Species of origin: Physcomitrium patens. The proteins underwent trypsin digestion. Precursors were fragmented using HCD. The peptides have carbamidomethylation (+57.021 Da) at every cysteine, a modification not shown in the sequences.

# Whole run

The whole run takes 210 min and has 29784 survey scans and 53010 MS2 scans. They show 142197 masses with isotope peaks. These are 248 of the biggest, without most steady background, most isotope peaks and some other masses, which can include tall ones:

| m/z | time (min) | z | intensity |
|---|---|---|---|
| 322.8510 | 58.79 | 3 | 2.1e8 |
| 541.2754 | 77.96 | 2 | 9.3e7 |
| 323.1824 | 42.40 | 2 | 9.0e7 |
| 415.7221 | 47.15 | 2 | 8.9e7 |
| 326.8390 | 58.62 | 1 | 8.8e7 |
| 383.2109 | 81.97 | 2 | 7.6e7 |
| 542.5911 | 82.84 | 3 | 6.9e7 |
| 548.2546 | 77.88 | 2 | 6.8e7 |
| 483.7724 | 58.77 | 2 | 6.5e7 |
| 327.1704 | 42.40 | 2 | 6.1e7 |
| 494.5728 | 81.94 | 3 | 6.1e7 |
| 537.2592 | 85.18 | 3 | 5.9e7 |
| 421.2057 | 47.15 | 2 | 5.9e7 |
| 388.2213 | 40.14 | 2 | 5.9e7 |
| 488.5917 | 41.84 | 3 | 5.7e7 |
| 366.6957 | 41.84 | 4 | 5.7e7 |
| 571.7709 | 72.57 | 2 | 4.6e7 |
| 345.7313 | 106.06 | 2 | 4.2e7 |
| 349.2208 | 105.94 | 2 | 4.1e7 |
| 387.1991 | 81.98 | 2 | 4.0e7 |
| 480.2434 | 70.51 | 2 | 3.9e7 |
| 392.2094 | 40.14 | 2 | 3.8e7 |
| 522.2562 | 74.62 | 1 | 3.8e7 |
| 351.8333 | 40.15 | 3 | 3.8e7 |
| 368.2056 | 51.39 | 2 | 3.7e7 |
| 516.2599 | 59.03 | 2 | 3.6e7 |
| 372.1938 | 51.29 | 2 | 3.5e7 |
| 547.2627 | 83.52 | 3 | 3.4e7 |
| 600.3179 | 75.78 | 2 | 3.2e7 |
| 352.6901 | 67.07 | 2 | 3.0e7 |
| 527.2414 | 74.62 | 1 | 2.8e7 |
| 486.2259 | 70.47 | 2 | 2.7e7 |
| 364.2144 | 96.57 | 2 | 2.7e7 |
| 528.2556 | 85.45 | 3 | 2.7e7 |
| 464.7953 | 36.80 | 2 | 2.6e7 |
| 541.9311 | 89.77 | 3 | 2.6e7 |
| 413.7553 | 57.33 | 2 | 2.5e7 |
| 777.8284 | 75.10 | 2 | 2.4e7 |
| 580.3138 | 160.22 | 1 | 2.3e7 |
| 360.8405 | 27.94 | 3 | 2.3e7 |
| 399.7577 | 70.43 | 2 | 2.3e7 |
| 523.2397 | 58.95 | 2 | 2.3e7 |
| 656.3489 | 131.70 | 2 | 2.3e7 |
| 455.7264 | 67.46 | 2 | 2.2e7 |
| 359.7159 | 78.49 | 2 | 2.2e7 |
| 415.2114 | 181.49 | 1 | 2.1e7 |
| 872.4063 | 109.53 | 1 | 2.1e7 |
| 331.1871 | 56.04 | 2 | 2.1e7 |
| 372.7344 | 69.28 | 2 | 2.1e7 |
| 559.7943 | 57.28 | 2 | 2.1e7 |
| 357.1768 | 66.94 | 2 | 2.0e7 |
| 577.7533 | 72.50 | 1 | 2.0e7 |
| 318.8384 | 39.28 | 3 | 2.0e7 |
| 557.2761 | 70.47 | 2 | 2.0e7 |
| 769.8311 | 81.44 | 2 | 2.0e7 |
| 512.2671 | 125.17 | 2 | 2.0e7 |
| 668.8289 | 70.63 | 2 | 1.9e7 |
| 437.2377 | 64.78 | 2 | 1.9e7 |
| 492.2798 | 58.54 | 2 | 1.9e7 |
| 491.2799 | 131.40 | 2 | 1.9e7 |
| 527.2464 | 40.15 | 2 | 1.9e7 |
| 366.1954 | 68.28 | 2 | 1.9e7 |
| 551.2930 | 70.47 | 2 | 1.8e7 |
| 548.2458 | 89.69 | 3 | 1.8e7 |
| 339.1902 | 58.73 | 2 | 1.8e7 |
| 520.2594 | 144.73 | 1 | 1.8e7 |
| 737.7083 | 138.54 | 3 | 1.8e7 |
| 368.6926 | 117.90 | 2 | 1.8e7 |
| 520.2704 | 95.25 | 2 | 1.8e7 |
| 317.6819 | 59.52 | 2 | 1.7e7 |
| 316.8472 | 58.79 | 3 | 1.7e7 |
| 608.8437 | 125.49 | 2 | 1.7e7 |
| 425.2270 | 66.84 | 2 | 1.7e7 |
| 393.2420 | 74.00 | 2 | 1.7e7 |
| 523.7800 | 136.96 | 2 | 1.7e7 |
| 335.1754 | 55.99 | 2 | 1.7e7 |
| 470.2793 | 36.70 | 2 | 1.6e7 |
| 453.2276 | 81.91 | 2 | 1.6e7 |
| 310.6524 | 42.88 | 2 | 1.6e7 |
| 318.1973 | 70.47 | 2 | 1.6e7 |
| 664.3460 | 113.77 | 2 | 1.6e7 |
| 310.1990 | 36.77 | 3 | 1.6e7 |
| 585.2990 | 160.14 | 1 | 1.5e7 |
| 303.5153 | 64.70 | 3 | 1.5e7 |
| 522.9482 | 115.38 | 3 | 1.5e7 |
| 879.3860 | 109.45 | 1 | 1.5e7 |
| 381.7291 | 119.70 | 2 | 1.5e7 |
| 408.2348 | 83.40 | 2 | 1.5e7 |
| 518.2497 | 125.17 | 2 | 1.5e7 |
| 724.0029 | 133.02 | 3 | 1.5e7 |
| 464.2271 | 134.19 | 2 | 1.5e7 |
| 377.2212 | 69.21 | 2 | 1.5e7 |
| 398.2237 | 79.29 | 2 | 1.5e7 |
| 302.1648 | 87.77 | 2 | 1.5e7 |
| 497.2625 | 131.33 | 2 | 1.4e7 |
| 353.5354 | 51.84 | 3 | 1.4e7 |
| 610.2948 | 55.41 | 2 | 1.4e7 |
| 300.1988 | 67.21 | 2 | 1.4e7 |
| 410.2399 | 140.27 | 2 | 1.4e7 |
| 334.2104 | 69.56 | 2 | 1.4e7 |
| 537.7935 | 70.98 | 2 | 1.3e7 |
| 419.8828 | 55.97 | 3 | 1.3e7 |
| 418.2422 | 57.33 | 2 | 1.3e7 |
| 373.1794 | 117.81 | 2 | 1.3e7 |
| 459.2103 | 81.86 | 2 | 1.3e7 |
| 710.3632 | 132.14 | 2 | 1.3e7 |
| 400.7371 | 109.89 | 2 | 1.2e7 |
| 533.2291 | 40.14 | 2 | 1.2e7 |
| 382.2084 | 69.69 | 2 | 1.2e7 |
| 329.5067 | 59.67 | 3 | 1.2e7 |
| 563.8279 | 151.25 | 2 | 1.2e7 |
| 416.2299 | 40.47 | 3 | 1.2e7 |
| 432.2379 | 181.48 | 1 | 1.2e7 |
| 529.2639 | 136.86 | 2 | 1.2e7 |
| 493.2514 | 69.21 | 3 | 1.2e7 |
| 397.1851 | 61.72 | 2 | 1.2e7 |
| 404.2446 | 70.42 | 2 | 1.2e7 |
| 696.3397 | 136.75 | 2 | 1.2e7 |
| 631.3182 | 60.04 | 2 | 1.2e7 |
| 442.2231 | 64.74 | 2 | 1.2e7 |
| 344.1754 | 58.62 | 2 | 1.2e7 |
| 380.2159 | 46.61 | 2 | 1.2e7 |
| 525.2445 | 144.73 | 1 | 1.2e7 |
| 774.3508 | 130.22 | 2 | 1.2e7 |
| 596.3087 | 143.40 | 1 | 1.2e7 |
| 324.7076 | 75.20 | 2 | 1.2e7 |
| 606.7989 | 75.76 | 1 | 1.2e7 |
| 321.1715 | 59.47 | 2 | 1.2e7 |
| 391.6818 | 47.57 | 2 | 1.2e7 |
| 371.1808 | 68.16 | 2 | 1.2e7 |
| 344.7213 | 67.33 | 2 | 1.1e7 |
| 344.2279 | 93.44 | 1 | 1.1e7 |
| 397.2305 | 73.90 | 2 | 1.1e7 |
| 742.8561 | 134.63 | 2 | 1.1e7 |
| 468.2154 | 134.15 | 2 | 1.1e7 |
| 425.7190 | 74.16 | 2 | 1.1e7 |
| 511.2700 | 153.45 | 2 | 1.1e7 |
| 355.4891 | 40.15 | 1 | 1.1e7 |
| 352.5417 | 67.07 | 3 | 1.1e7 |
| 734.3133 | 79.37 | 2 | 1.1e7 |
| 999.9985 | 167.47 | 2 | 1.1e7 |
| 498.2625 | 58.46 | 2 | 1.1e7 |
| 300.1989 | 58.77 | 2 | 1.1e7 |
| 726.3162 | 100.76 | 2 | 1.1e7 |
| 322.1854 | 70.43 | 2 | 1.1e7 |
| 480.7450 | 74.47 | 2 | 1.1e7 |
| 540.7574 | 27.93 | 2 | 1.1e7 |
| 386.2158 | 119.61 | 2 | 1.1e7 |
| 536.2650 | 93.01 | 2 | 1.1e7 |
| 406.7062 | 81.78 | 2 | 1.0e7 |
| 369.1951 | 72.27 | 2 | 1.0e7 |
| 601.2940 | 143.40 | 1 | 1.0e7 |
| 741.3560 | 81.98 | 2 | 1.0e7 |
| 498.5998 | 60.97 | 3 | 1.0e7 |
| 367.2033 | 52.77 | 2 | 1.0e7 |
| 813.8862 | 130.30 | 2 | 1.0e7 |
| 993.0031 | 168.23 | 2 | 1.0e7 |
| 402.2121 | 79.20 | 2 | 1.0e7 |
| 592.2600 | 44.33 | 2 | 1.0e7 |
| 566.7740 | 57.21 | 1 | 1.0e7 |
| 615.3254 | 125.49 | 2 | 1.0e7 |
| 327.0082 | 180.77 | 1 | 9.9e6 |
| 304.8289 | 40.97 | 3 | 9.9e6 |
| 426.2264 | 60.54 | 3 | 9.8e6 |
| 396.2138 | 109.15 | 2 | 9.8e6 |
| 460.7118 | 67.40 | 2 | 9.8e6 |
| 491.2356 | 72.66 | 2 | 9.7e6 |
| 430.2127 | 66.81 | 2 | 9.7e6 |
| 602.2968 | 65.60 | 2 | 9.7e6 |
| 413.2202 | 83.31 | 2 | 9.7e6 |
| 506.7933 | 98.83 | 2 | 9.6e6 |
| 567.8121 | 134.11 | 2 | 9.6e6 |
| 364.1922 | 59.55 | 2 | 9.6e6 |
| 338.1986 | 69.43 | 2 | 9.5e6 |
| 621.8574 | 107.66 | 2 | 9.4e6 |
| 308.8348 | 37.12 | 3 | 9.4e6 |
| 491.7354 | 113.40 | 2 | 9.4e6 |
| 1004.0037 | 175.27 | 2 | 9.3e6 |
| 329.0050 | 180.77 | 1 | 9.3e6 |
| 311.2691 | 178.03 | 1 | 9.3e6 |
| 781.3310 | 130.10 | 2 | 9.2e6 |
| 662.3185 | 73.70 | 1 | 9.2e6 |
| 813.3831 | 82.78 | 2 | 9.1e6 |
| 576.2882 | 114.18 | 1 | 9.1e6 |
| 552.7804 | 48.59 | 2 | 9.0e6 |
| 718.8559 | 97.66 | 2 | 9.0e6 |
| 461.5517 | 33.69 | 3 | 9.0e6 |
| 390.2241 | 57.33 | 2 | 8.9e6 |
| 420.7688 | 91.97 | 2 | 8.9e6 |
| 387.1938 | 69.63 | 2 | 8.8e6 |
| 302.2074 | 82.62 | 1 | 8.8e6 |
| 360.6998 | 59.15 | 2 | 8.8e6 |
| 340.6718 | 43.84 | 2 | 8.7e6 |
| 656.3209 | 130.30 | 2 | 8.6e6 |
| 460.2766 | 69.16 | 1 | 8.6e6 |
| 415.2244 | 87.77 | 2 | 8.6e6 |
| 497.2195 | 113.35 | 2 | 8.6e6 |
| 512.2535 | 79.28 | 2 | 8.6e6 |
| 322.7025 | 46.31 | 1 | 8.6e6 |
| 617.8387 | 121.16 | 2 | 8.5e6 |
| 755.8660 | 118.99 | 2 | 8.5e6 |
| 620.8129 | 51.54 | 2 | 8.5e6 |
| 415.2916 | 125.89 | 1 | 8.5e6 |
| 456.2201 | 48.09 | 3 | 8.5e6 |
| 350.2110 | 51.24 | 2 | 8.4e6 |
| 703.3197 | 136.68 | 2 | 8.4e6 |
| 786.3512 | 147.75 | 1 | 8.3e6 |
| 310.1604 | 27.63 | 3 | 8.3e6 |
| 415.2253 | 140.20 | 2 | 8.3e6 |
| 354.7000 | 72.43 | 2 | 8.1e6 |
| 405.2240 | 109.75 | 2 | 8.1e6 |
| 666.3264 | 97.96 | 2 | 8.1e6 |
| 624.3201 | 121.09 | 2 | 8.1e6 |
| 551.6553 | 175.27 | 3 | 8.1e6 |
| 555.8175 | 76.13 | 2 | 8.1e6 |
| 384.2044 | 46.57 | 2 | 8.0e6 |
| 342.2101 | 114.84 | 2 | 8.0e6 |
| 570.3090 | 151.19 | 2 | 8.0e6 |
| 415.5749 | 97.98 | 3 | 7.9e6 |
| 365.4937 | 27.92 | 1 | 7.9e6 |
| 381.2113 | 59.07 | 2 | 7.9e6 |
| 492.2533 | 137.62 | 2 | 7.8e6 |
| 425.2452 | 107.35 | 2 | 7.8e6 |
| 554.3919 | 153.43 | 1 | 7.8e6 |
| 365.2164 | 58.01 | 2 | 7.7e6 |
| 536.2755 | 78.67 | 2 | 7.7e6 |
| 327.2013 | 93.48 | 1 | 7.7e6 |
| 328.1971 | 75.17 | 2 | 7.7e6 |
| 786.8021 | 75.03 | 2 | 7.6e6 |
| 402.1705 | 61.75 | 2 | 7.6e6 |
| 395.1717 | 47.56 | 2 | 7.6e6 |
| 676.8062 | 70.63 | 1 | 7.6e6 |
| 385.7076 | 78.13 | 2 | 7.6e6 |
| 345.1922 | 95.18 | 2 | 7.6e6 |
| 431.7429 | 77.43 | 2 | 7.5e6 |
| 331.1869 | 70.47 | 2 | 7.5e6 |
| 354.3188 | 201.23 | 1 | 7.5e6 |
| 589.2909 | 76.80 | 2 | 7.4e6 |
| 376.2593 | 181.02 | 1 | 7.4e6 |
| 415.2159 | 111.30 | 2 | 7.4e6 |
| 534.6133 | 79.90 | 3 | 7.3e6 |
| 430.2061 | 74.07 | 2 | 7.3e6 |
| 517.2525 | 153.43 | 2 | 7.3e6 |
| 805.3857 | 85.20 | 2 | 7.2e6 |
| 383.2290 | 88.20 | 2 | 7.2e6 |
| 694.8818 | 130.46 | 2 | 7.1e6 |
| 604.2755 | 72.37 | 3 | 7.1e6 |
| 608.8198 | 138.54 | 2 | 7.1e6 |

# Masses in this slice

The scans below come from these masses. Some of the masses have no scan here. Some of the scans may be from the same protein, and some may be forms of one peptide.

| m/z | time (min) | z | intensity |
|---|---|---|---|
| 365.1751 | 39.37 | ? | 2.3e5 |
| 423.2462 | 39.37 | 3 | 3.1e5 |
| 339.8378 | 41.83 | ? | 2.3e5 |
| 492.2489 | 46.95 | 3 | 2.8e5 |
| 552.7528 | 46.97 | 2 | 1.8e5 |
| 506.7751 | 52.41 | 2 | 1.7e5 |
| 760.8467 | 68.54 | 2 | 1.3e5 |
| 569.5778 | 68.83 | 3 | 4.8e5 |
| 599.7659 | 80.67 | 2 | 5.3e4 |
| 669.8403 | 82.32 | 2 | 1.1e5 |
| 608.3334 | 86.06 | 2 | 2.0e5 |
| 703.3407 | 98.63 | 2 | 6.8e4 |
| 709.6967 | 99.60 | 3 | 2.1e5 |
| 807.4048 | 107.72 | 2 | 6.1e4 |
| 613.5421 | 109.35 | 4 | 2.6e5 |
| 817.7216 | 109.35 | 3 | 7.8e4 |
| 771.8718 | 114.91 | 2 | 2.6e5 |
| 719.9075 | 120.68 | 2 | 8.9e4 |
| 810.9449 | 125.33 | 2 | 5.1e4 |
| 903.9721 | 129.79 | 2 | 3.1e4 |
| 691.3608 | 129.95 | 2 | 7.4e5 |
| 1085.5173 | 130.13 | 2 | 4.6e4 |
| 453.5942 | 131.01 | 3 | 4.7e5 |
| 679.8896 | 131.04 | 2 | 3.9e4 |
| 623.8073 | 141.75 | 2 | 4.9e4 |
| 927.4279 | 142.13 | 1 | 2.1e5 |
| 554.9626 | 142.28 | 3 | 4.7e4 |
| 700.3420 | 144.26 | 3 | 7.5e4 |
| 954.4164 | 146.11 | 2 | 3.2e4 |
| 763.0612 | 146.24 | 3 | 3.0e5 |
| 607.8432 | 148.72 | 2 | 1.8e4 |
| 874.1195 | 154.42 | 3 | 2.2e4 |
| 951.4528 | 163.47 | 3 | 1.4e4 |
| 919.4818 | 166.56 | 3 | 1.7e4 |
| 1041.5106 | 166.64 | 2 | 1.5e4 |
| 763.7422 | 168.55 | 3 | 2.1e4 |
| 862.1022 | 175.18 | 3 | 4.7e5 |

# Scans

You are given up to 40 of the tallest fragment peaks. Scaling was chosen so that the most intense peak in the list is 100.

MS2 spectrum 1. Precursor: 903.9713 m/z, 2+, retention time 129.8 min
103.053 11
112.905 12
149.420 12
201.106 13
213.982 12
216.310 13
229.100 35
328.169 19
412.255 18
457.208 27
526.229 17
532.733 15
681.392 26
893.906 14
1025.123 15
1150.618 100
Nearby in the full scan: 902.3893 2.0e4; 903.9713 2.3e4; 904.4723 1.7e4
Possible sequences:
1) PMVESIPADSVPTAPAPK	0.90
Source protein: Lipoyl-binding domain-containing protein (LOC112289025, A9S3B2)
Peak annotations:
m/z 412.255: y4+
m/z 681.392: y7+
m/z 1150.618: y12+
m/z 229.100: b2+
m/z 328.169: b3+
m/z 457.208: b4+
m/z 526.229: b5-H2O+
m/z 201.106: a2+

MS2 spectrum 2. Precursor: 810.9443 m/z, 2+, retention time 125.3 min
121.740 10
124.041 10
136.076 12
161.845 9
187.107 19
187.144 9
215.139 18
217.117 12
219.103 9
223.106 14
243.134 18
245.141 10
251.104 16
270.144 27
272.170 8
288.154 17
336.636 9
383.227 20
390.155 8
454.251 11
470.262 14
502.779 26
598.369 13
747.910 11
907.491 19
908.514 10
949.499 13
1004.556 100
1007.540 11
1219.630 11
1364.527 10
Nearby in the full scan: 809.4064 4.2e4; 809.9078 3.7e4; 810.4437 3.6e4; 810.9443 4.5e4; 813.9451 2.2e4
Possible sequences:
1) SVTLSQPPPDNVIPR as its M+1 isotope	0.99
Source protein: Protein TIC 21, chloroplastic (LOC112287308, A0A2K1JYC6)
Peak annotations:
m/z 272.170: y2+
m/z 598.369: y5+
m/z 454.251: y8++
m/z 1004.556: y9+
m/z 502.779: y9++
m/z 1219.630: y11+
m/z 187.107: b2+
m/z 288.154: b3+
m/z 907.491: b9+
m/z 270.144: b3-H2O+
m/z 383.227: b4-H2O+
m/z 470.262: b5-H2O+
m/z 187.144: int TL-CO
m/z 215.139: int TL

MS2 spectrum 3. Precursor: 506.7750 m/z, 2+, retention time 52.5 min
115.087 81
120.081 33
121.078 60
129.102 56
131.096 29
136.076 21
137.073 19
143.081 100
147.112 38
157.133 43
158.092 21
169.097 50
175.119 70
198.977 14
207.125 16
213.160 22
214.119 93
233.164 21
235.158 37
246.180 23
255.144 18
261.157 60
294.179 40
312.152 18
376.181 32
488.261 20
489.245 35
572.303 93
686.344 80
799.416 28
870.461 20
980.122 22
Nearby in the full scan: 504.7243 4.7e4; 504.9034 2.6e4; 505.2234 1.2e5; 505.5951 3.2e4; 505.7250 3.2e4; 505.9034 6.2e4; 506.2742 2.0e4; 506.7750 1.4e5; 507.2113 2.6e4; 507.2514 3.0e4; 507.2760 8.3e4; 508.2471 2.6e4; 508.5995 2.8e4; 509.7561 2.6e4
Possible sequences:
1) AAAINPVDNK	0.99
Source protein: Enoyl reductase (ER) domain-containing protein (LOC112279286, A0A7I4DHT4)
Peak annotations:
m/z 147.112: y1+
m/z 261.157: y2+
m/z 376.181: y3+
m/z 572.303: y5+
m/z 686.344: y6+
m/z 870.461: y8+
m/z 143.081: b2+
m/z 214.119: b3+
m/z 129.102: y1-H2O+
m/z 115.087: a2+
m/z 312.152: int PVD

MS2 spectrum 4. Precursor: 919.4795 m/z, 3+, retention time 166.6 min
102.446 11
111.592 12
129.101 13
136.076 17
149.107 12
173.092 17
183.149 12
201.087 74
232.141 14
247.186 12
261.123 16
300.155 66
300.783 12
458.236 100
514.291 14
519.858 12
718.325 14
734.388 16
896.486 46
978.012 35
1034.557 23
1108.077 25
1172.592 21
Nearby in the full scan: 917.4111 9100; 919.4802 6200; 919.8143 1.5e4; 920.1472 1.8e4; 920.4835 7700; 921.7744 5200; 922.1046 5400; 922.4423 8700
Possible sequences:
1) AEVLEM[Oxidation]LNPYLESGAVKPIIDPEGR	0.90
Source protein: Enoyl reductase (ER) domain-containing protein (LOC112279286, A0A7I4DHT4)
Peak annotations:
m/z 232.141: y2+
m/z 458.236: y4+
m/z 896.486: y8+
m/z 734.388: y14++
m/z 978.012: y18++
m/z 1034.557: y19++
m/z 1108.077: y20++
m/z 1172.592: y21++
m/z 201.087: b2+
m/z 300.155: b3+
m/z 173.092: a2+
m/z 261.123: int PY
m/z 136.076: imm Y

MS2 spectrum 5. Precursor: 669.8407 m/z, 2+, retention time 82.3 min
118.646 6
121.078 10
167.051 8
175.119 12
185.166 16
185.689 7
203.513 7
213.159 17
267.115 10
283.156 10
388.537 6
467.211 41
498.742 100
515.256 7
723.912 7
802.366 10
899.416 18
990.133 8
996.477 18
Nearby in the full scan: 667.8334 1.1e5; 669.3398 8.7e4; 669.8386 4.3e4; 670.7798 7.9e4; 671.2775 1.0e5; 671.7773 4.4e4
Possible sequences:
1) VLEPPSEAAPGDR as its M+1 isotope	0.99
Source protein: tRNA-binding domain-containing protein (LOC112283556, A9S3L0)
Peak annotations:
m/z 175.119: y1+
m/z 515.256: y5+
m/z 802.366: y8+
m/z 899.416: y9+
m/z 996.477: y10+
m/z 498.742: y10++
m/z 213.159: b2+
m/z 185.166: a2+

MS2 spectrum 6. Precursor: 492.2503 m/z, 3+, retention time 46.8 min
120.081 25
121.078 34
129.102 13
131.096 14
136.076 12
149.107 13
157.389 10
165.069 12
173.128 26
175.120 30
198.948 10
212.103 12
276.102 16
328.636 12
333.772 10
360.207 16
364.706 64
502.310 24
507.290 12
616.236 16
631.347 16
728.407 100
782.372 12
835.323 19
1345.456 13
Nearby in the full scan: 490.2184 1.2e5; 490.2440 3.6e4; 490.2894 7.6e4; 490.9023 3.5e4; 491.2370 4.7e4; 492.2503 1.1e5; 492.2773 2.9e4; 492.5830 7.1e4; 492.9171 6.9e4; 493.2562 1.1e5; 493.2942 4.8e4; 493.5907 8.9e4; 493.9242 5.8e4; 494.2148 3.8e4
Possible sequences:
1) M[Oxidation]QADATLPEAQKR	0.99
Source protein: Uncharacterized protein (LOC112281501, A9TQC3)
Peak annotations:
m/z 175.120: y1+
m/z 502.310: y4+
m/z 631.347: y5+
m/z 728.407: y6+
m/z 364.706: y6++
m/z 507.290: y9++
m/z 276.102: b2+
m/z 212.103: b2-CH4SO+
m/z 616.236: b6-H2O+

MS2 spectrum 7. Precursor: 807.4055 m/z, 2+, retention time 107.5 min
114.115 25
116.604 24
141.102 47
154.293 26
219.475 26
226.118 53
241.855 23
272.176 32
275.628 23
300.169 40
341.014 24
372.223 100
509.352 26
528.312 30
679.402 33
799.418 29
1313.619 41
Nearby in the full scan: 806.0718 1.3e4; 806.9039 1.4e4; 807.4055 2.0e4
Possible sequences:
1) LWEEQGENVGVPQK as its M+1 isotope	0.60
Source protein: CBS domain-containing protein (LOC112293869, A0A2K1J8G0), if the peptide is right
Peak annotations:
m/z 372.223: y3+
m/z 528.312: y5+
m/z 1313.619: y12+
m/z 300.169: b2+
m/z 272.176: a2+
m/z 226.118: int PQ

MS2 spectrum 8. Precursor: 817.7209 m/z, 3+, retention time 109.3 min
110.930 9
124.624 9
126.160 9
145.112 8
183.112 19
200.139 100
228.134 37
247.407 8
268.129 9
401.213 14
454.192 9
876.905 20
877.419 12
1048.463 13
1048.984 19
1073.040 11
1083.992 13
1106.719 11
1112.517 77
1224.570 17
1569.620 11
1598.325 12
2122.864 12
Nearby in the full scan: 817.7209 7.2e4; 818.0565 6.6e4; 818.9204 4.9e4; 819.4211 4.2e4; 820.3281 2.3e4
Possible sequences:
1) NLGADEVLDYHSTDYTQKPER	0.90
Source protein: Enoyl reductase (ER) domain-containing protein (LOC112279286, A0A7I4DHT4)
Peak annotations:
m/z 401.213: y3+
m/z 1224.570: y10+
m/z 876.905: y14++
m/z 1048.463: y17++
m/z 1083.992: y18++
m/z 1112.517: y19++
m/z 228.134: b2+
m/z 268.129: b3-NH3+
m/z 454.192: b5-NH3+
m/z 200.139: a2+

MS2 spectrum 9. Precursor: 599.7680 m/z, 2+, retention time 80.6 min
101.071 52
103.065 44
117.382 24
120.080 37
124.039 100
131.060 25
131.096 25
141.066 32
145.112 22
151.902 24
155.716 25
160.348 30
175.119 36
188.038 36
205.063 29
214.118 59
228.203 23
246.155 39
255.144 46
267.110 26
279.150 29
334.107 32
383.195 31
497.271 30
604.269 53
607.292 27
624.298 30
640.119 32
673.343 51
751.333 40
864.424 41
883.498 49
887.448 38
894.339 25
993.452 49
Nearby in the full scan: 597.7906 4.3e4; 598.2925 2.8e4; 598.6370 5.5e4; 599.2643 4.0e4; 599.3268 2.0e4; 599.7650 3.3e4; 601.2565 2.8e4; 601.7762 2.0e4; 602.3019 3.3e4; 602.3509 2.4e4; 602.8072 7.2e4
Possible sequences:
1) GM[Oxidation]ELFNDEAR as its M+1 isotope	0.99
Source protein: leucine--tRNA ligase (LOC112283068, A0A7I4BX43)
Peak annotations:
m/z 175.119: y1+
m/z 246.155: y2+
m/z 604.269: y5+
m/z 751.333: y6+
m/z 864.424: y7+
m/z 993.452: y8+
m/z 205.063: b2+
m/z 334.107: b3+
m/z 141.066: b2-CH4SO+
m/z 383.195: b4-CH4SO+
m/z 120.080: imm F

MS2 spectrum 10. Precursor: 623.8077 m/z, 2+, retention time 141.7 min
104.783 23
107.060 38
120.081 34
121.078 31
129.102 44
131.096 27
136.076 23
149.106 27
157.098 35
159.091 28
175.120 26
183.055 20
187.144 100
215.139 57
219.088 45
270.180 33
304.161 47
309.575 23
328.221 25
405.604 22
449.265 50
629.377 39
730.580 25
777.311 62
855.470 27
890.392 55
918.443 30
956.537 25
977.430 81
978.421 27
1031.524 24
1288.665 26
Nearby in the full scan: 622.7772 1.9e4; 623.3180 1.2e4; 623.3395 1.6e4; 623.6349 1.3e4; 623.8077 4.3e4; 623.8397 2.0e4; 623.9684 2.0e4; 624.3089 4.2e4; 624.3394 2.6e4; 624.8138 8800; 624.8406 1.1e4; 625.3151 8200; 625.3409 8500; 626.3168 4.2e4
Possible sequences:
1) GVLSIDGWDER	0.99
Source protein: CobW C-terminal domain-containing protein (LOC112288554, A0A2K1JVV9)
Peak annotations:
m/z 175.120: y1+
m/z 304.161: y2+
m/z 777.311: y6+
m/z 890.392: y7+
m/z 977.430: y8+
m/z 157.098: b2+
m/z 270.180: b3+
m/z 129.102: a2+
m/z 159.091: imm W

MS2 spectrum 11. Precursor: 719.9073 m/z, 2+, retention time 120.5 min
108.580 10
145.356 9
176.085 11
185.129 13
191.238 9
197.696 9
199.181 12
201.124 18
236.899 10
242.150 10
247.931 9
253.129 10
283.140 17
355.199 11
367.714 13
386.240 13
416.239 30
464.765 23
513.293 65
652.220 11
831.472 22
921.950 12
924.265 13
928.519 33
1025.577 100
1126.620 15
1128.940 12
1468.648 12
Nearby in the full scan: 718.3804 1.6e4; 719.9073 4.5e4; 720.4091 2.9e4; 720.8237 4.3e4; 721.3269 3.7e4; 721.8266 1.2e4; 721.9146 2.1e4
Possible sequences:
1) LAGATPPPPYVISR	0.90
Source protein: Uncharacterized protein (LOC112293953, A0A2K1J6N1)
Peak annotations:
m/z 831.472: y7+
m/z 416.239: y7++
m/z 928.519: y8+
m/z 464.765: y8++
m/z 1025.577: y9+
m/z 513.293: y9++
m/z 1126.620: y10+
m/z 185.129: b2+
m/z 242.150: b3+
m/z 201.124: int IS

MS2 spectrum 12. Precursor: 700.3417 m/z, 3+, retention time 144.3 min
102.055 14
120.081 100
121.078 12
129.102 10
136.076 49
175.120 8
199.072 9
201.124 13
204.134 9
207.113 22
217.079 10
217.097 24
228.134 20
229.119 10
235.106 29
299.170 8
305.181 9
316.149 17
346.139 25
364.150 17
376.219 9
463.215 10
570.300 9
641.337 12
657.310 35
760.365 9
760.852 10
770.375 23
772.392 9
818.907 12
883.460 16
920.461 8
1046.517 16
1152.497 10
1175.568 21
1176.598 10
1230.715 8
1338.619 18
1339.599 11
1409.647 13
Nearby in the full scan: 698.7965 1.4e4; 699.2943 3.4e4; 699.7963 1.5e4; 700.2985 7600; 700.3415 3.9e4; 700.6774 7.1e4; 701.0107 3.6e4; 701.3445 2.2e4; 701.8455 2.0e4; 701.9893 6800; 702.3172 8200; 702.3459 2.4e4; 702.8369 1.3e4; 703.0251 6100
Possible sequences:
1) FSEVVQAYEYLEAGHATGK	0.99
Source protein: Enoyl reductase (ER) domain-containing protein (LOC112279286, A0A7I4DHT4)
Peak annotations:
m/z 204.134: y2+
m/z 305.181: y3+
m/z 376.219: y4+
m/z 570.300: y6+
m/z 641.337: y7+
m/z 770.375: y8+
m/z 883.460: y9+
m/z 1046.517: y10+
m/z 1175.568: y11+
m/z 1338.619: y12+
m/z 1409.647: y13+
m/z 818.907: y15++
m/z 235.106: b2+
m/z 364.150: b3+
m/z 463.215: b4+
m/z 129.102: y1-H2O+
m/z 760.365: y14-H2O++
m/z 760.852: y14-NH3++
m/z 217.097: b2-H2O+
m/z 346.139: b3-H2O+
m/z 207.113: a2+
m/z 199.072: int SE-H2O
m/z 201.124: int EV-CO
m/z 217.079: int SE
m/z 228.134: int VQ
m/z 229.119: int EV
m/z 299.170: int VQA
m/z 316.149: int SEV
m/z 102.055: imm E
m/z 120.081: imm F
m/z 136.076: imm Y

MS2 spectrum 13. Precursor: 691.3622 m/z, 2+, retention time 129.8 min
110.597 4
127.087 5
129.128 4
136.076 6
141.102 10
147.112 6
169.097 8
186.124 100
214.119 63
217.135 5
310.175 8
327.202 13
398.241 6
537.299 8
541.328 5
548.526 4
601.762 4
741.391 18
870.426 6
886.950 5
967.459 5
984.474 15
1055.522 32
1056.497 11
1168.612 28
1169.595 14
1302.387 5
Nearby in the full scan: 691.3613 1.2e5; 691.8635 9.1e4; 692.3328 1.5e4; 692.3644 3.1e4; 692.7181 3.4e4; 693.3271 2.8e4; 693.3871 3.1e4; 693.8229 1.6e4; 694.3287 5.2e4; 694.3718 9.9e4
Possible sequences:
1) NVIANEGFGGLYK	0.99
Source protein: Uncharacterized protein (LOC112281501, A9TQC3)
Peak annotations:
m/z 147.112: y1+
m/z 310.175: y2+
m/z 537.299: y5+
m/z 741.391: y7+
m/z 870.426: y8+
m/z 984.474: y9+
m/z 1055.522: y10+
m/z 1168.612: y11+
m/z 214.119: b2+
m/z 327.202: b3+
m/z 398.241: b4+
m/z 967.459: y9-NH3+
m/z 186.124: a2+
m/z 136.076: imm Y

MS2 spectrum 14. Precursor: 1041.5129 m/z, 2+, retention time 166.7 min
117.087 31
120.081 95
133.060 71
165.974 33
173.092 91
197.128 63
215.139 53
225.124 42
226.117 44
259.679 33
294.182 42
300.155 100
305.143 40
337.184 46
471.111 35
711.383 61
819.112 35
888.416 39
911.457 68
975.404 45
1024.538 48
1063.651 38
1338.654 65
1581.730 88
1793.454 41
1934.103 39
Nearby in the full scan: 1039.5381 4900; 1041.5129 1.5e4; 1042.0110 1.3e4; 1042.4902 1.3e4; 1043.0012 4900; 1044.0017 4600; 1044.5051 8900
Possible sequences:
1) LTASGAGADGDAALAEFGNVFK	0.90
Source protein: Chalcone-flavonone isomerase family protein (LOC112287290, A0A7I4EZ31)
Peak annotations:
m/z 294.182: y2+
m/z 711.383: y6+
m/z 911.457: y8+
m/z 1024.538: y9+
m/z 1338.654: y13+
m/z 1581.730: y16+
m/z 215.139: b2+
m/z 197.128: b2-H2O+
m/z 173.092: int TA
m/z 120.081: imm F

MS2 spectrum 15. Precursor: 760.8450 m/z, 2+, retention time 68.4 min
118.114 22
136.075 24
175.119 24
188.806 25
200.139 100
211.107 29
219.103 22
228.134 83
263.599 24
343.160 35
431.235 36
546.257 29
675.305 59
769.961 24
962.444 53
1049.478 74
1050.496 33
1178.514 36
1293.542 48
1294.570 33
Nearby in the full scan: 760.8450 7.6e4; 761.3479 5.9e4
Possible sequences:
1) NLDESSTVEDANAR	0.99
Source protein: CRAL-TRIO domain-containing protein (LOC112290784, A9TG24)
Peak annotations:
m/z 175.119: y1+
m/z 431.235: y4+
m/z 546.257: y5+
m/z 675.305: y6+
m/z 962.444: y9+
m/z 1049.478: y10+
m/z 1178.514: y11+
m/z 1293.542: y12+
m/z 228.134: b2+
m/z 343.160: b3+
m/z 211.107: b2-NH3+
m/z 200.139: a2+

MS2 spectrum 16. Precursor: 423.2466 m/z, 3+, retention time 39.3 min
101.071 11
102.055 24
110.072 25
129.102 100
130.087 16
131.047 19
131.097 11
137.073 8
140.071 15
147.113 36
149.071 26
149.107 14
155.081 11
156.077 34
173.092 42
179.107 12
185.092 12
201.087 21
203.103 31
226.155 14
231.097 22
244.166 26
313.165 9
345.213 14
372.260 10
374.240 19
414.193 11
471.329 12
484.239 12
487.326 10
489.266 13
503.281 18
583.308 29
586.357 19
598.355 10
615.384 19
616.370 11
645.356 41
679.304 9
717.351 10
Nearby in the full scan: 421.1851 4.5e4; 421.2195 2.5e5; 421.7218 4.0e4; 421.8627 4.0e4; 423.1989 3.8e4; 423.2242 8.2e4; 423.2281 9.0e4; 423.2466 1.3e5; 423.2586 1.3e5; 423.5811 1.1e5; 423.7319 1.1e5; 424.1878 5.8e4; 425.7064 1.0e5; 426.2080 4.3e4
Possible sequences:
1) KPEEVVDVKPK	0.99
Source protein: tRNA-binding domain-containing protein (LOC112283556, A9S3L0)
Peak annotations:
m/z 147.113: y1+
m/z 244.166: y2+
m/z 372.260: y3+
m/z 471.329: y4+
m/z 586.357: y5+
m/z 226.155: b2+
m/z 484.239: b4+
m/z 583.308: b5+
m/z 129.102: y1-H2O+
m/z 130.087: y1-NH3+
m/z 102.055: imm E

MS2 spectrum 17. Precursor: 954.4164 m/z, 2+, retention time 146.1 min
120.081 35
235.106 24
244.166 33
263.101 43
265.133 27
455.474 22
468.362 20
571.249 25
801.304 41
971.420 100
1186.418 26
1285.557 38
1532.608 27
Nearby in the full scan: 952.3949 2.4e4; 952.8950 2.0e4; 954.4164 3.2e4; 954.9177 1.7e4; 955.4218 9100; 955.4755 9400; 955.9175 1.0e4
Possible sequences:
1) FDISCSNLGIDDYCTK	0.90
Source protein: CASP-like protein UU3 (PHYPADRAFT_233235, A9SG36)
Peak annotations:
m/z 571.249: y4+
m/z 801.304: y6+
m/z 971.420: y8+
m/z 1285.557: y11+
m/z 1532.608: y13+
m/z 263.101: b2+
m/z 235.106: a2+
m/z 120.081: imm F

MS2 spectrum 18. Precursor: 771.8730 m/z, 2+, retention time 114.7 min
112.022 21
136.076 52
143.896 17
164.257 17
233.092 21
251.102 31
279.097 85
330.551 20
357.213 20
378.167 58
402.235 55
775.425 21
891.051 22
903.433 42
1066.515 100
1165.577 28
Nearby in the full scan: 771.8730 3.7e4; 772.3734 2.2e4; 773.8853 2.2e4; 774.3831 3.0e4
Possible sequences:
1) YDVVYDTVGEGPTK	0.90
Source protein: Enoyl reductase (ER) domain-containing protein (LOC112279286, A0A7I4DHT4)
Peak annotations:
m/z 402.235: y4+
m/z 903.433: y9+
m/z 1066.515: y10+
m/z 1165.577: y11+
m/z 279.097: b2+
m/z 378.167: b3+
m/z 251.102: a2+
m/z 136.076: imm Y

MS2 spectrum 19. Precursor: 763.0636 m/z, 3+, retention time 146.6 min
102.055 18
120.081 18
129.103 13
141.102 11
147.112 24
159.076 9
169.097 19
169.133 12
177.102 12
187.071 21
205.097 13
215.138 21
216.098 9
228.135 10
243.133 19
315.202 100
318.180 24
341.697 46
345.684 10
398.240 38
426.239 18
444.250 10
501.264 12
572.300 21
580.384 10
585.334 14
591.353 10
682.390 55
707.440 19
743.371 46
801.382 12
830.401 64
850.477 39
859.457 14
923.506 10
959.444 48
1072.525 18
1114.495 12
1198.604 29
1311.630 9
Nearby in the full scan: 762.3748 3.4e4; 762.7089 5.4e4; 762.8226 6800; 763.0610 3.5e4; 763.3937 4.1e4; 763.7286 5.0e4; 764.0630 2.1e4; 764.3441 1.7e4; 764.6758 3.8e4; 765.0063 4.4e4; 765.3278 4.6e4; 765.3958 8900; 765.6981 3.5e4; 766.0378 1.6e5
Possible sequences: no peptide assigned

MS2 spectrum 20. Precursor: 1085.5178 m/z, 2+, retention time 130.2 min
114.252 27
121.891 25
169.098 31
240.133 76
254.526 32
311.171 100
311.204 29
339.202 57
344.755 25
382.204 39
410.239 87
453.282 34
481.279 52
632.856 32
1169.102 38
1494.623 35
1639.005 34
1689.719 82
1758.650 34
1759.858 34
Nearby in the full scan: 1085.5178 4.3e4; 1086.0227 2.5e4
Possible sequences:
1) APAAVAPVYGGGEAEGYSNFSR	0.60
Source protein: CCHC-type domain-containing protein (LOC112278274, A0A7I4D283), if the peptide is right
Peak annotations:
m/z 1689.719: y16+
m/z 169.098: b2+
m/z 240.133: b3+
m/z 311.171: b4+
m/z 410.239: b5+
m/z 481.279: b6+
m/z 453.282: a6+
m/z 339.202: int PAAV

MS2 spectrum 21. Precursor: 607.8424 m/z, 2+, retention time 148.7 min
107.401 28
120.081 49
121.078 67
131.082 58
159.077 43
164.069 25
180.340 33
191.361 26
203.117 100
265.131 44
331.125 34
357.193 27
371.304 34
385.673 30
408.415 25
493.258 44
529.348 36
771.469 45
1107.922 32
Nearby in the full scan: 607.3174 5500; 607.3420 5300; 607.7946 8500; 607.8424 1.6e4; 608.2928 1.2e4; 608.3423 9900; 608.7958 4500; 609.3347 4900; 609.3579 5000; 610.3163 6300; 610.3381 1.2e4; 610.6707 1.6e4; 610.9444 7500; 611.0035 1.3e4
Possible sequences:
1) SAGDILEAGLLR	0.85
Source protein: PA domain-containing protein (LOC112292684, A0A2K1JBM2)
Peak annotations:
m/z 529.348: y5+
m/z 771.469: y7+
m/z 159.077: b2+
m/z 331.125: b4+
m/z 131.082: a2+

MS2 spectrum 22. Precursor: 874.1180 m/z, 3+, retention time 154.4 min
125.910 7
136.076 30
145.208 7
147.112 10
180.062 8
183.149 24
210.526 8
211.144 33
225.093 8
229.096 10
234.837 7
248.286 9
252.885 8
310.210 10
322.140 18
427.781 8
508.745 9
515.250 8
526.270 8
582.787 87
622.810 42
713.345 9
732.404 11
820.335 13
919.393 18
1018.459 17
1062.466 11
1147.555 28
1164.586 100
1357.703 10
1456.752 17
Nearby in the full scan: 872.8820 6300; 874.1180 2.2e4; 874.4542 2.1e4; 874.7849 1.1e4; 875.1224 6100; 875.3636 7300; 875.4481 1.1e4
Possible sequences:
1) TGYLGDKDSPLPIVPGYDCAGVVVK	0.90
Source protein: Enoyl reductase (ER) domain-containing protein (LOC112279286, A0A7I4DHT4)
Peak annotations:
m/z 147.112: y1+
m/z 732.404: y7+
m/z 1164.586: y11+
m/z 582.787: y11++
m/z 322.140: b3+
m/z 1147.555: b11+
m/z 622.810: b12++
m/z 1357.703: b13+
m/z 1456.752: b14+
m/z 508.745: b10-H2O++
m/z 183.149: int PL-CO
m/z 211.144: int PL
m/z 310.210: int PIV
m/z 136.076: imm Y

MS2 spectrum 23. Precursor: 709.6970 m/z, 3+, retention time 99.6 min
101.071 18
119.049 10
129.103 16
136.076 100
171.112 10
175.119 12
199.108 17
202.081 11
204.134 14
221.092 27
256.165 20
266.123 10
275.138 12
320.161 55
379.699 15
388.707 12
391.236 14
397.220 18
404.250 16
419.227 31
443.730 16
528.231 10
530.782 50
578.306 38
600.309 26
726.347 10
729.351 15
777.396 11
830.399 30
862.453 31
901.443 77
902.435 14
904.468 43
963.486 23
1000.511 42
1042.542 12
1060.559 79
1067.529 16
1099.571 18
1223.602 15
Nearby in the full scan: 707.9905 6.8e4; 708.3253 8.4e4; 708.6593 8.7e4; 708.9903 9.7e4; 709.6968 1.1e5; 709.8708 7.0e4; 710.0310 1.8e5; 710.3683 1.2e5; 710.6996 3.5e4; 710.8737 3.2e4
Possible sequences:
1) LAQHQPTQYPTSEELSIGK	0.90
Source protein: Uncharacterized protein (LOC112278805, A9T8D1)
Peak annotations:
m/z 204.134: y2+
m/z 404.250: y4+
m/z 862.453: y8+
m/z 963.486: y9+
m/z 1060.559: y10+
m/z 530.782: y10++
m/z 1223.602: y11+
m/z 578.306: b5+
m/z 388.707: b7++
m/z 904.468: b8+
m/z 1067.529: b9+
m/z 129.103: y1-H2O+
m/z 1042.542: y10-H2O+
m/z 379.699: b7-H2O++
m/z 443.730: b8-H2O++
m/z 171.112: int IG
m/z 199.108: int PT
m/z 266.123: int QH
m/z 101.071: imm Q
m/z 136.076: imm Y
Apparently also in the isolation window: YGVVVATEGPEAAR, 2+, precursor 709.87. Ions: y1+ 175.119, b2+ 221.092, b3+ 320.161, b4+ 419.227, y6+ 600.309, y7+ 729.351, y8+ 830.399, y9+ 901.443, y10+ 1000.511, y11+ 1099.571

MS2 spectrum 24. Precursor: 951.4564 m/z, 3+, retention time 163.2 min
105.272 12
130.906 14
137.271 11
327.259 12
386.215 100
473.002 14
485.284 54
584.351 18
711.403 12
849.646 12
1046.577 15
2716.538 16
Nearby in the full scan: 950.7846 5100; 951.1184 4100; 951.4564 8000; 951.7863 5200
Possible sequences:
1) GHNFALTANFEDVDADSYDALVVPGGR as its M+2 isotope	0.55
Source protein: DJ-1/PfpI domain-containing protein (LOC112287601, A9T0G4), if the peptide is right
Peak annotations:
m/z 386.215: y4+
m/z 485.284: y5+
m/z 584.351: y6+
m/z 1046.577: y10+

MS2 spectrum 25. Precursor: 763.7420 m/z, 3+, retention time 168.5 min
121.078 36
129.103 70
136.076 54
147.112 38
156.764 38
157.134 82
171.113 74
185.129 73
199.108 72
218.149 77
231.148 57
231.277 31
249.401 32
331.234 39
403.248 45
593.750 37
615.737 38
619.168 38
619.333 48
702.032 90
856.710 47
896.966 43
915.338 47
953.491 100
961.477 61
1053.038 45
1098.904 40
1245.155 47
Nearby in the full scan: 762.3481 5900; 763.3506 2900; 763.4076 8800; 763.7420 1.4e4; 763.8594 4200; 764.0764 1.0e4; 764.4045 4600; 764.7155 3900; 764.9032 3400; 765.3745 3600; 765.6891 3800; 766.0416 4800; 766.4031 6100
Possible sequences:
1) LAPTLDALAADFKDDSDVVIAK as its M+1 isotope	0.90
Source protein: Protein disulfide-isomerase (LOC112292886, A0A7I4AY08)
Peak annotations:
m/z 147.112: y1+
m/z 218.149: y2+
m/z 331.234: y3+
m/z 961.477: y9+
m/z 953.491: y18++
m/z 702.032: y20+++
m/z 185.129: b2+
m/z 129.103: y1-H2O+
m/z 157.134: a2+

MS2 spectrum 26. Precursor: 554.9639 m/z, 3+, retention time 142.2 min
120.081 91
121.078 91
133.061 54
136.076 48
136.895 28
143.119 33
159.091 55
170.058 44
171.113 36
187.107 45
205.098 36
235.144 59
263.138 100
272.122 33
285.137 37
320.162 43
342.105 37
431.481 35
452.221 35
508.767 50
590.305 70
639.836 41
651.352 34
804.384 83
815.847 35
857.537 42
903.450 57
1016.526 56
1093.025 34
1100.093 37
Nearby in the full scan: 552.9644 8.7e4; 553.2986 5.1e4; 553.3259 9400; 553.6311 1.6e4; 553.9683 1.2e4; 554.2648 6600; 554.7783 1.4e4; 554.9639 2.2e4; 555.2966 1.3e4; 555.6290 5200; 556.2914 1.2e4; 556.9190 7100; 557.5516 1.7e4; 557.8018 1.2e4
Possible sequences:
1) VDGIVYLVDAADKER	0.90
Source protein: Uncharacterized protein (LOC112278805, A9T8D1)
Peak annotations:
m/z 804.384: y7+
m/z 903.450: y8+
m/z 452.221: y8++
m/z 1016.526: y9+
m/z 508.767: y9++
m/z 590.305: y10++
m/z 639.836: y11++
m/z 272.122: b3+
m/z 187.107: a2+
m/z 136.076: imm Y

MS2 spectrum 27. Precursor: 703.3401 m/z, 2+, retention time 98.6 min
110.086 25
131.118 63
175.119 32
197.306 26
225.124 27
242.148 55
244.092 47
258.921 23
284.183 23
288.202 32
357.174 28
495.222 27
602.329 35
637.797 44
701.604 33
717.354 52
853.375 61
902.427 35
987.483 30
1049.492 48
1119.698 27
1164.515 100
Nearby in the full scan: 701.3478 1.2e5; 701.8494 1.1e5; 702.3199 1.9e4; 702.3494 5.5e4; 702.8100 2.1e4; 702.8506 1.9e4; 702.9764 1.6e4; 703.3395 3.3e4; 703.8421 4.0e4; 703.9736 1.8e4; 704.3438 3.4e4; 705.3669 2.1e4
Possible sequences:
1) IQDFGQDGGEALR	0.99
Source protein: HR-like lesion-inducer (LOC112291290, A9SE37)
Peak annotations:
m/z 175.119: y1+
m/z 288.202: y2+
m/z 602.329: y6+
m/z 717.354: y7+
m/z 902.427: y9+
m/z 1049.492: y10+
m/z 1164.515: y11+
m/z 242.148: b2+
m/z 357.174: b3+
m/z 637.797: y12-H2O++
m/z 225.124: b2-NH3+
m/z 244.092: int QD

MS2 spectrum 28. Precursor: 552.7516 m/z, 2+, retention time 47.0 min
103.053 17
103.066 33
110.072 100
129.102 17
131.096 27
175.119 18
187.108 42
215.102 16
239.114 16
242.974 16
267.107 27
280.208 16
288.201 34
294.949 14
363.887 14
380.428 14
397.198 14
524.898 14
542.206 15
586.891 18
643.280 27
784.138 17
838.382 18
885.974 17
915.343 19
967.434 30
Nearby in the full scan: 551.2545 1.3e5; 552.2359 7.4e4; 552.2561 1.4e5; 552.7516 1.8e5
Possible sequences:
1) HEEYEELR	0.70
Source protein: Rab-GAP TBC domain-containing protein (LOC112283930, A0A2K1LAN3), if the peptide is right
Peak annotations:
m/z 175.119: y1+
m/z 288.201: y2+
m/z 838.382: y6+
m/z 967.434: y7+
m/z 267.107: b2+
m/z 239.114: a2+
m/z 110.072: imm H

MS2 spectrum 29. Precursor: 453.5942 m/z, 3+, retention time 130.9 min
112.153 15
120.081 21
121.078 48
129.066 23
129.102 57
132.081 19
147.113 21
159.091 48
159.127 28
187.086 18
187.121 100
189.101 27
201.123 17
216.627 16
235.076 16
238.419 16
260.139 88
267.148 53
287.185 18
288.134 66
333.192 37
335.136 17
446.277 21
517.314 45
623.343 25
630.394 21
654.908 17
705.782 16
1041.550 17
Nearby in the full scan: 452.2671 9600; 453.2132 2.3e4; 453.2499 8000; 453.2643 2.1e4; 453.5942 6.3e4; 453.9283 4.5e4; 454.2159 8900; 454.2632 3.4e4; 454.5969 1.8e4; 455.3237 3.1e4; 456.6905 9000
Possible sequences:
1) ISKDEGVLALWK	0.99
Source protein: Uncharacterized protein (LOC112281501, A9TQC3)
Peak annotations:
m/z 147.113: y1+
m/z 333.192: y2+
m/z 446.277: y3+
m/z 517.314: y4+
m/z 630.394: y5+
m/z 623.343: y11++
m/z 201.123: b2+
m/z 129.102: y1-H2O+
m/z 159.091: imm W

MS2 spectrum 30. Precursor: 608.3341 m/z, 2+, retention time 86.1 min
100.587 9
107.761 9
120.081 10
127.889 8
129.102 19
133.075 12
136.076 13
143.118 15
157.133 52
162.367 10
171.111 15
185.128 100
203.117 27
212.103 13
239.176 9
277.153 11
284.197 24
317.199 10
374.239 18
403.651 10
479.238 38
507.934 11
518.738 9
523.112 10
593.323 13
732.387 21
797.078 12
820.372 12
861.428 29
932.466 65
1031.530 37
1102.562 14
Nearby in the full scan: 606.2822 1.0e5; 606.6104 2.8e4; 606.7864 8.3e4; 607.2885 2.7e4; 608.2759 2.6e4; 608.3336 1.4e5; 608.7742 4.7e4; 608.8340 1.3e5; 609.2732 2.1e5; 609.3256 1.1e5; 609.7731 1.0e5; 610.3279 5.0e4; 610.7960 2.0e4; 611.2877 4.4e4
Possible sequences:
1) IAVAESEAANLK	0.99
Source protein: Chalcone-flavonone isomerase family protein (LOC112287290, A0A7I4EZ31)
Peak annotations:
m/z 374.239: y3+
m/z 732.387: y7+
m/z 861.428: y8+
m/z 932.466: y9+
m/z 1031.530: y10+
m/z 1102.562: y11+
m/z 185.128: b2+
m/z 284.197: b3+
m/z 129.102: y1-H2O+
m/z 157.133: a2+
m/z 143.118: int AV-CO
m/z 171.111: int AV

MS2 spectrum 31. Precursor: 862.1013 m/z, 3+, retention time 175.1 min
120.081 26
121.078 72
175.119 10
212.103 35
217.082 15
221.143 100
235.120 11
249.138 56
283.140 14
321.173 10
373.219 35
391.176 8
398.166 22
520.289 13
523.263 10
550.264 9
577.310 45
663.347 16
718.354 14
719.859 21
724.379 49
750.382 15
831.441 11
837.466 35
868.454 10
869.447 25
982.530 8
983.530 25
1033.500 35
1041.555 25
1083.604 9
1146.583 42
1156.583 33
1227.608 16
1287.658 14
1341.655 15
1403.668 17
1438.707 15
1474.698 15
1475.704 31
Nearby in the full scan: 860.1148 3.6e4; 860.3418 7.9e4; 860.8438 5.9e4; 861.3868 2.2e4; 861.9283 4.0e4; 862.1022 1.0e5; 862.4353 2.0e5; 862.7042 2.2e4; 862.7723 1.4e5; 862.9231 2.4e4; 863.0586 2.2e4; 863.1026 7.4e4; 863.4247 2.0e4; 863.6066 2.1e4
Possible sequences:
1) SEVPHISPADLPNADGFLFGFPTR	0.99
Source protein: a variant or close relative of NAD(P)H dehydrogenase (quinone) (LOC112280527, A9S819)
Peak annotations:
m/z 175.119: y1+
m/z 373.219: y3+
m/z 520.289: y4+
m/z 577.310: y5+
m/z 724.379: y6+
m/z 837.466: y7+
m/z 1041.555: y9+
m/z 1156.583: y10+
m/z 1227.608: y11+
m/z 1341.655: y12+
m/z 1438.707: y13+
m/z 719.859: y13++
m/z 869.447: y16++
m/z 217.082: b2+
m/z 550.264: b5+
m/z 663.347: b6+
m/z 750.382: b7+
m/z 1033.500: b10+
m/z 1146.583: b11+
m/z 212.103: int PN
m/z 235.120: int PH
m/z 283.140: int PNA
m/z 398.166: int PNAD
m/z 120.081: imm F

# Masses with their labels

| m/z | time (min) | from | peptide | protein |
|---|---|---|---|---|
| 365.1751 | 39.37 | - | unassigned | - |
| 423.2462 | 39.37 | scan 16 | KPEEVVDVKPK | tRNA-binding domain-containing protein (A9S3L0) |
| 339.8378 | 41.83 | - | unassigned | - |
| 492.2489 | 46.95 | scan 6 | M[Oxidation]QADATLPEAQKR | Uncharacterized protein (A9TQC3) |
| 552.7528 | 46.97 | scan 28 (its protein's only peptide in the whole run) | HEEYEELR (uncertain) | Rab-GAP TBC domain-containing protein (A0A2K1LAN3), if the peptide is right (rests on one peptide) |
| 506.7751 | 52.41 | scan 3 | AAAINPVDNK | Enoyl reductase (ER) domain-containing protein (A0A7I4DHT4) |
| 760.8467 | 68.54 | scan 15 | NLDESSTVEDANAR | CRAL-TRIO domain-containing protein (A9TG24) |
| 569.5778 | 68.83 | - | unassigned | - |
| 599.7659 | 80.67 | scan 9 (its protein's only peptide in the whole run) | GM[Oxidation]ELFNDEAR as its M+1 isotope | leucine--tRNA ligase (A0A7I4BX43) (rests on one peptide) |
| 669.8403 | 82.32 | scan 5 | VLEPPSEAAPGDR as its M+1 isotope | tRNA-binding domain-containing protein (A9S3L0) |
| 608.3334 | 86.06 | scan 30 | IAVAESEAANLK | Chalcone-flavonone isomerase family protein (A0A7I4EZ31) |
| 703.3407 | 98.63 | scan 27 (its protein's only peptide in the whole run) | IQDFGQDGGEALR | HR-like lesion-inducer (A9SE37) (rests on one peptide) |
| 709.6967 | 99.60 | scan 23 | LAQHQPTQYPTSEELSIGK | Uncharacterized protein (A9T8D1) |
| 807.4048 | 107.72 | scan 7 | LWEEQGENVGVPQK as its M+1 isotope (uncertain) | CBS domain-containing protein (A0A2K1J8G0), if the peptide is right |
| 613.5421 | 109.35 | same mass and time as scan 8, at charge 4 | NLGADEVLDYHSTDYTQKPER | Enoyl reductase (ER) domain-containing protein (A0A7I4DHT4) |
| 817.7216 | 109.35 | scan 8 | NLGADEVLDYHSTDYTQKPER | Enoyl reductase (ER) domain-containing protein (A0A7I4DHT4) |
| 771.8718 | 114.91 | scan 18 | YDVVYDTVGEGPTK | Enoyl reductase (ER) domain-containing protein (A0A7I4DHT4) |
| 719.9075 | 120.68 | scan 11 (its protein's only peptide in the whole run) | LAGATPPPPYVISR | Uncharacterized protein (A0A2K1J6N1) (rests on one peptide) |
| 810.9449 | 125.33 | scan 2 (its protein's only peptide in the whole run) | SVTLSQPPPDNVIPR as its M+1 isotope | Protein TIC 21, chloroplastic (A0A2K1JYC6) (rests on one peptide) |
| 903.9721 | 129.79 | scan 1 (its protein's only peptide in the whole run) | PMVESIPADSVPTAPAPK | Lipoyl-binding domain-containing protein (A9S3B2) (rests on one peptide) |
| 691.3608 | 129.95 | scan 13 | NVIANEGFGGLYK | Uncharacterized protein (A9TQC3) |
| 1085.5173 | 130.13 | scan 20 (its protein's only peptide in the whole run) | APAAVAPVYGGGEAEGYSNFSR (uncertain) | CCHC-type domain-containing protein (A0A7I4D283), if the peptide is right (rests on one peptide) |
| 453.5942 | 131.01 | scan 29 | ISKDEGVLALWK | Uncharacterized protein (A9TQC3) |
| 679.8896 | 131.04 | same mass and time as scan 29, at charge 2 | ISKDEGVLALWK | Uncharacterized protein (A9TQC3) |
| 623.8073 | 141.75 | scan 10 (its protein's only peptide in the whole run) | GVLSIDGWDER | CobW C-terminal domain-containing protein (A0A2K1JVV9) (rests on one peptide) |
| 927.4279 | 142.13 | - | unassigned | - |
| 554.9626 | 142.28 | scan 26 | VDGIVYLVDAADKER | Uncharacterized protein (A9T8D1) |
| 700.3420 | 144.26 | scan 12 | FSEVVQAYEYLEAGHATGK | Enoyl reductase (ER) domain-containing protein (A0A7I4DHT4) |
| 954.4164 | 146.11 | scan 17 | FDISCSNLGIDDYCTK | PHYPADRAFT_233235 |
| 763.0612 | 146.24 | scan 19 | unassigned | - |
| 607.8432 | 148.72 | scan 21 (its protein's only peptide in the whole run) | SAGDILEAGLLR | PA domain-containing protein (A0A2K1JBM2) (rests on one peptide) |
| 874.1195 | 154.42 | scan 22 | TGYLGDKDSPLPIVPGYDCAGVVVK | Enoyl reductase (ER) domain-containing protein (A0A7I4DHT4) |
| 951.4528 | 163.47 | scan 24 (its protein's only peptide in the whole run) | GHNFALTANFEDVDADSYDALVVPGGR as its M+2 isotope (uncertain) | DJ-1/PfpI domain-containing protein (A9T0G4), if the peptide is right (rests on one peptide) |
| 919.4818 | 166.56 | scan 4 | AEVLEM[Oxidation]LNPYLESGAVKPIIDPEGR | Enoyl reductase (ER) domain-containing protein (A0A7I4DHT4) |
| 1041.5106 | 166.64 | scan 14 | LTASGAGADGDAALAEFGNVFK | Chalcone-flavonone isomerase family protein (A0A7I4EZ31) |
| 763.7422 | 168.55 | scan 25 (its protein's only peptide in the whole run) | LAPTLDALAADFKDDSDVVIAK as its M+1 isotope | Protein disulfide-isomerase (A0A7I4AY08) (rests on one peptide) |
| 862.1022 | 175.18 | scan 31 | SEVPHISPADLPNADGFLFGFPTR | a variant or close relative of NAD(P)H dehydrogenase (quinone) (A9S819) |

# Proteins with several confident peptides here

- Scans 3, 4, 8, 12, 18 and 22: 6 peptides of Enoyl reductase (ER) domain-containing protein (LOC112279286, A0A7I4DHT4). These scans cover residues 186-195, 198-222, 342-376, 405-429 and 432-450 of its 457 residues.
- Scans 5 and 16: 2 peptides of tRNA-binding domain-containing protein (LOC112283556, A9S3L0). These scans cover residues 52-62 and 195-207 of its 268 residues.
- Scans 6, 13 and 29: 3 peptides of Uncharacterized protein (LOC112281501, A9TQC3). These scans cover residues 66-78, 144-156 and 168-179 of its 309 residues.
- Scans 14 and 30: 2 peptides of Chalcone-flavonone isomerase family protein (LOC112287290, A0A7I4EZ31). These scans cover residues 240-261 and 283-294 of its 334 residues.
- Scans 23 and 26: 2 peptides of Uncharacterized protein (LOC112278805, A9T8D1). These scans cover residues 45-63 and 88-102 of its 193 residues.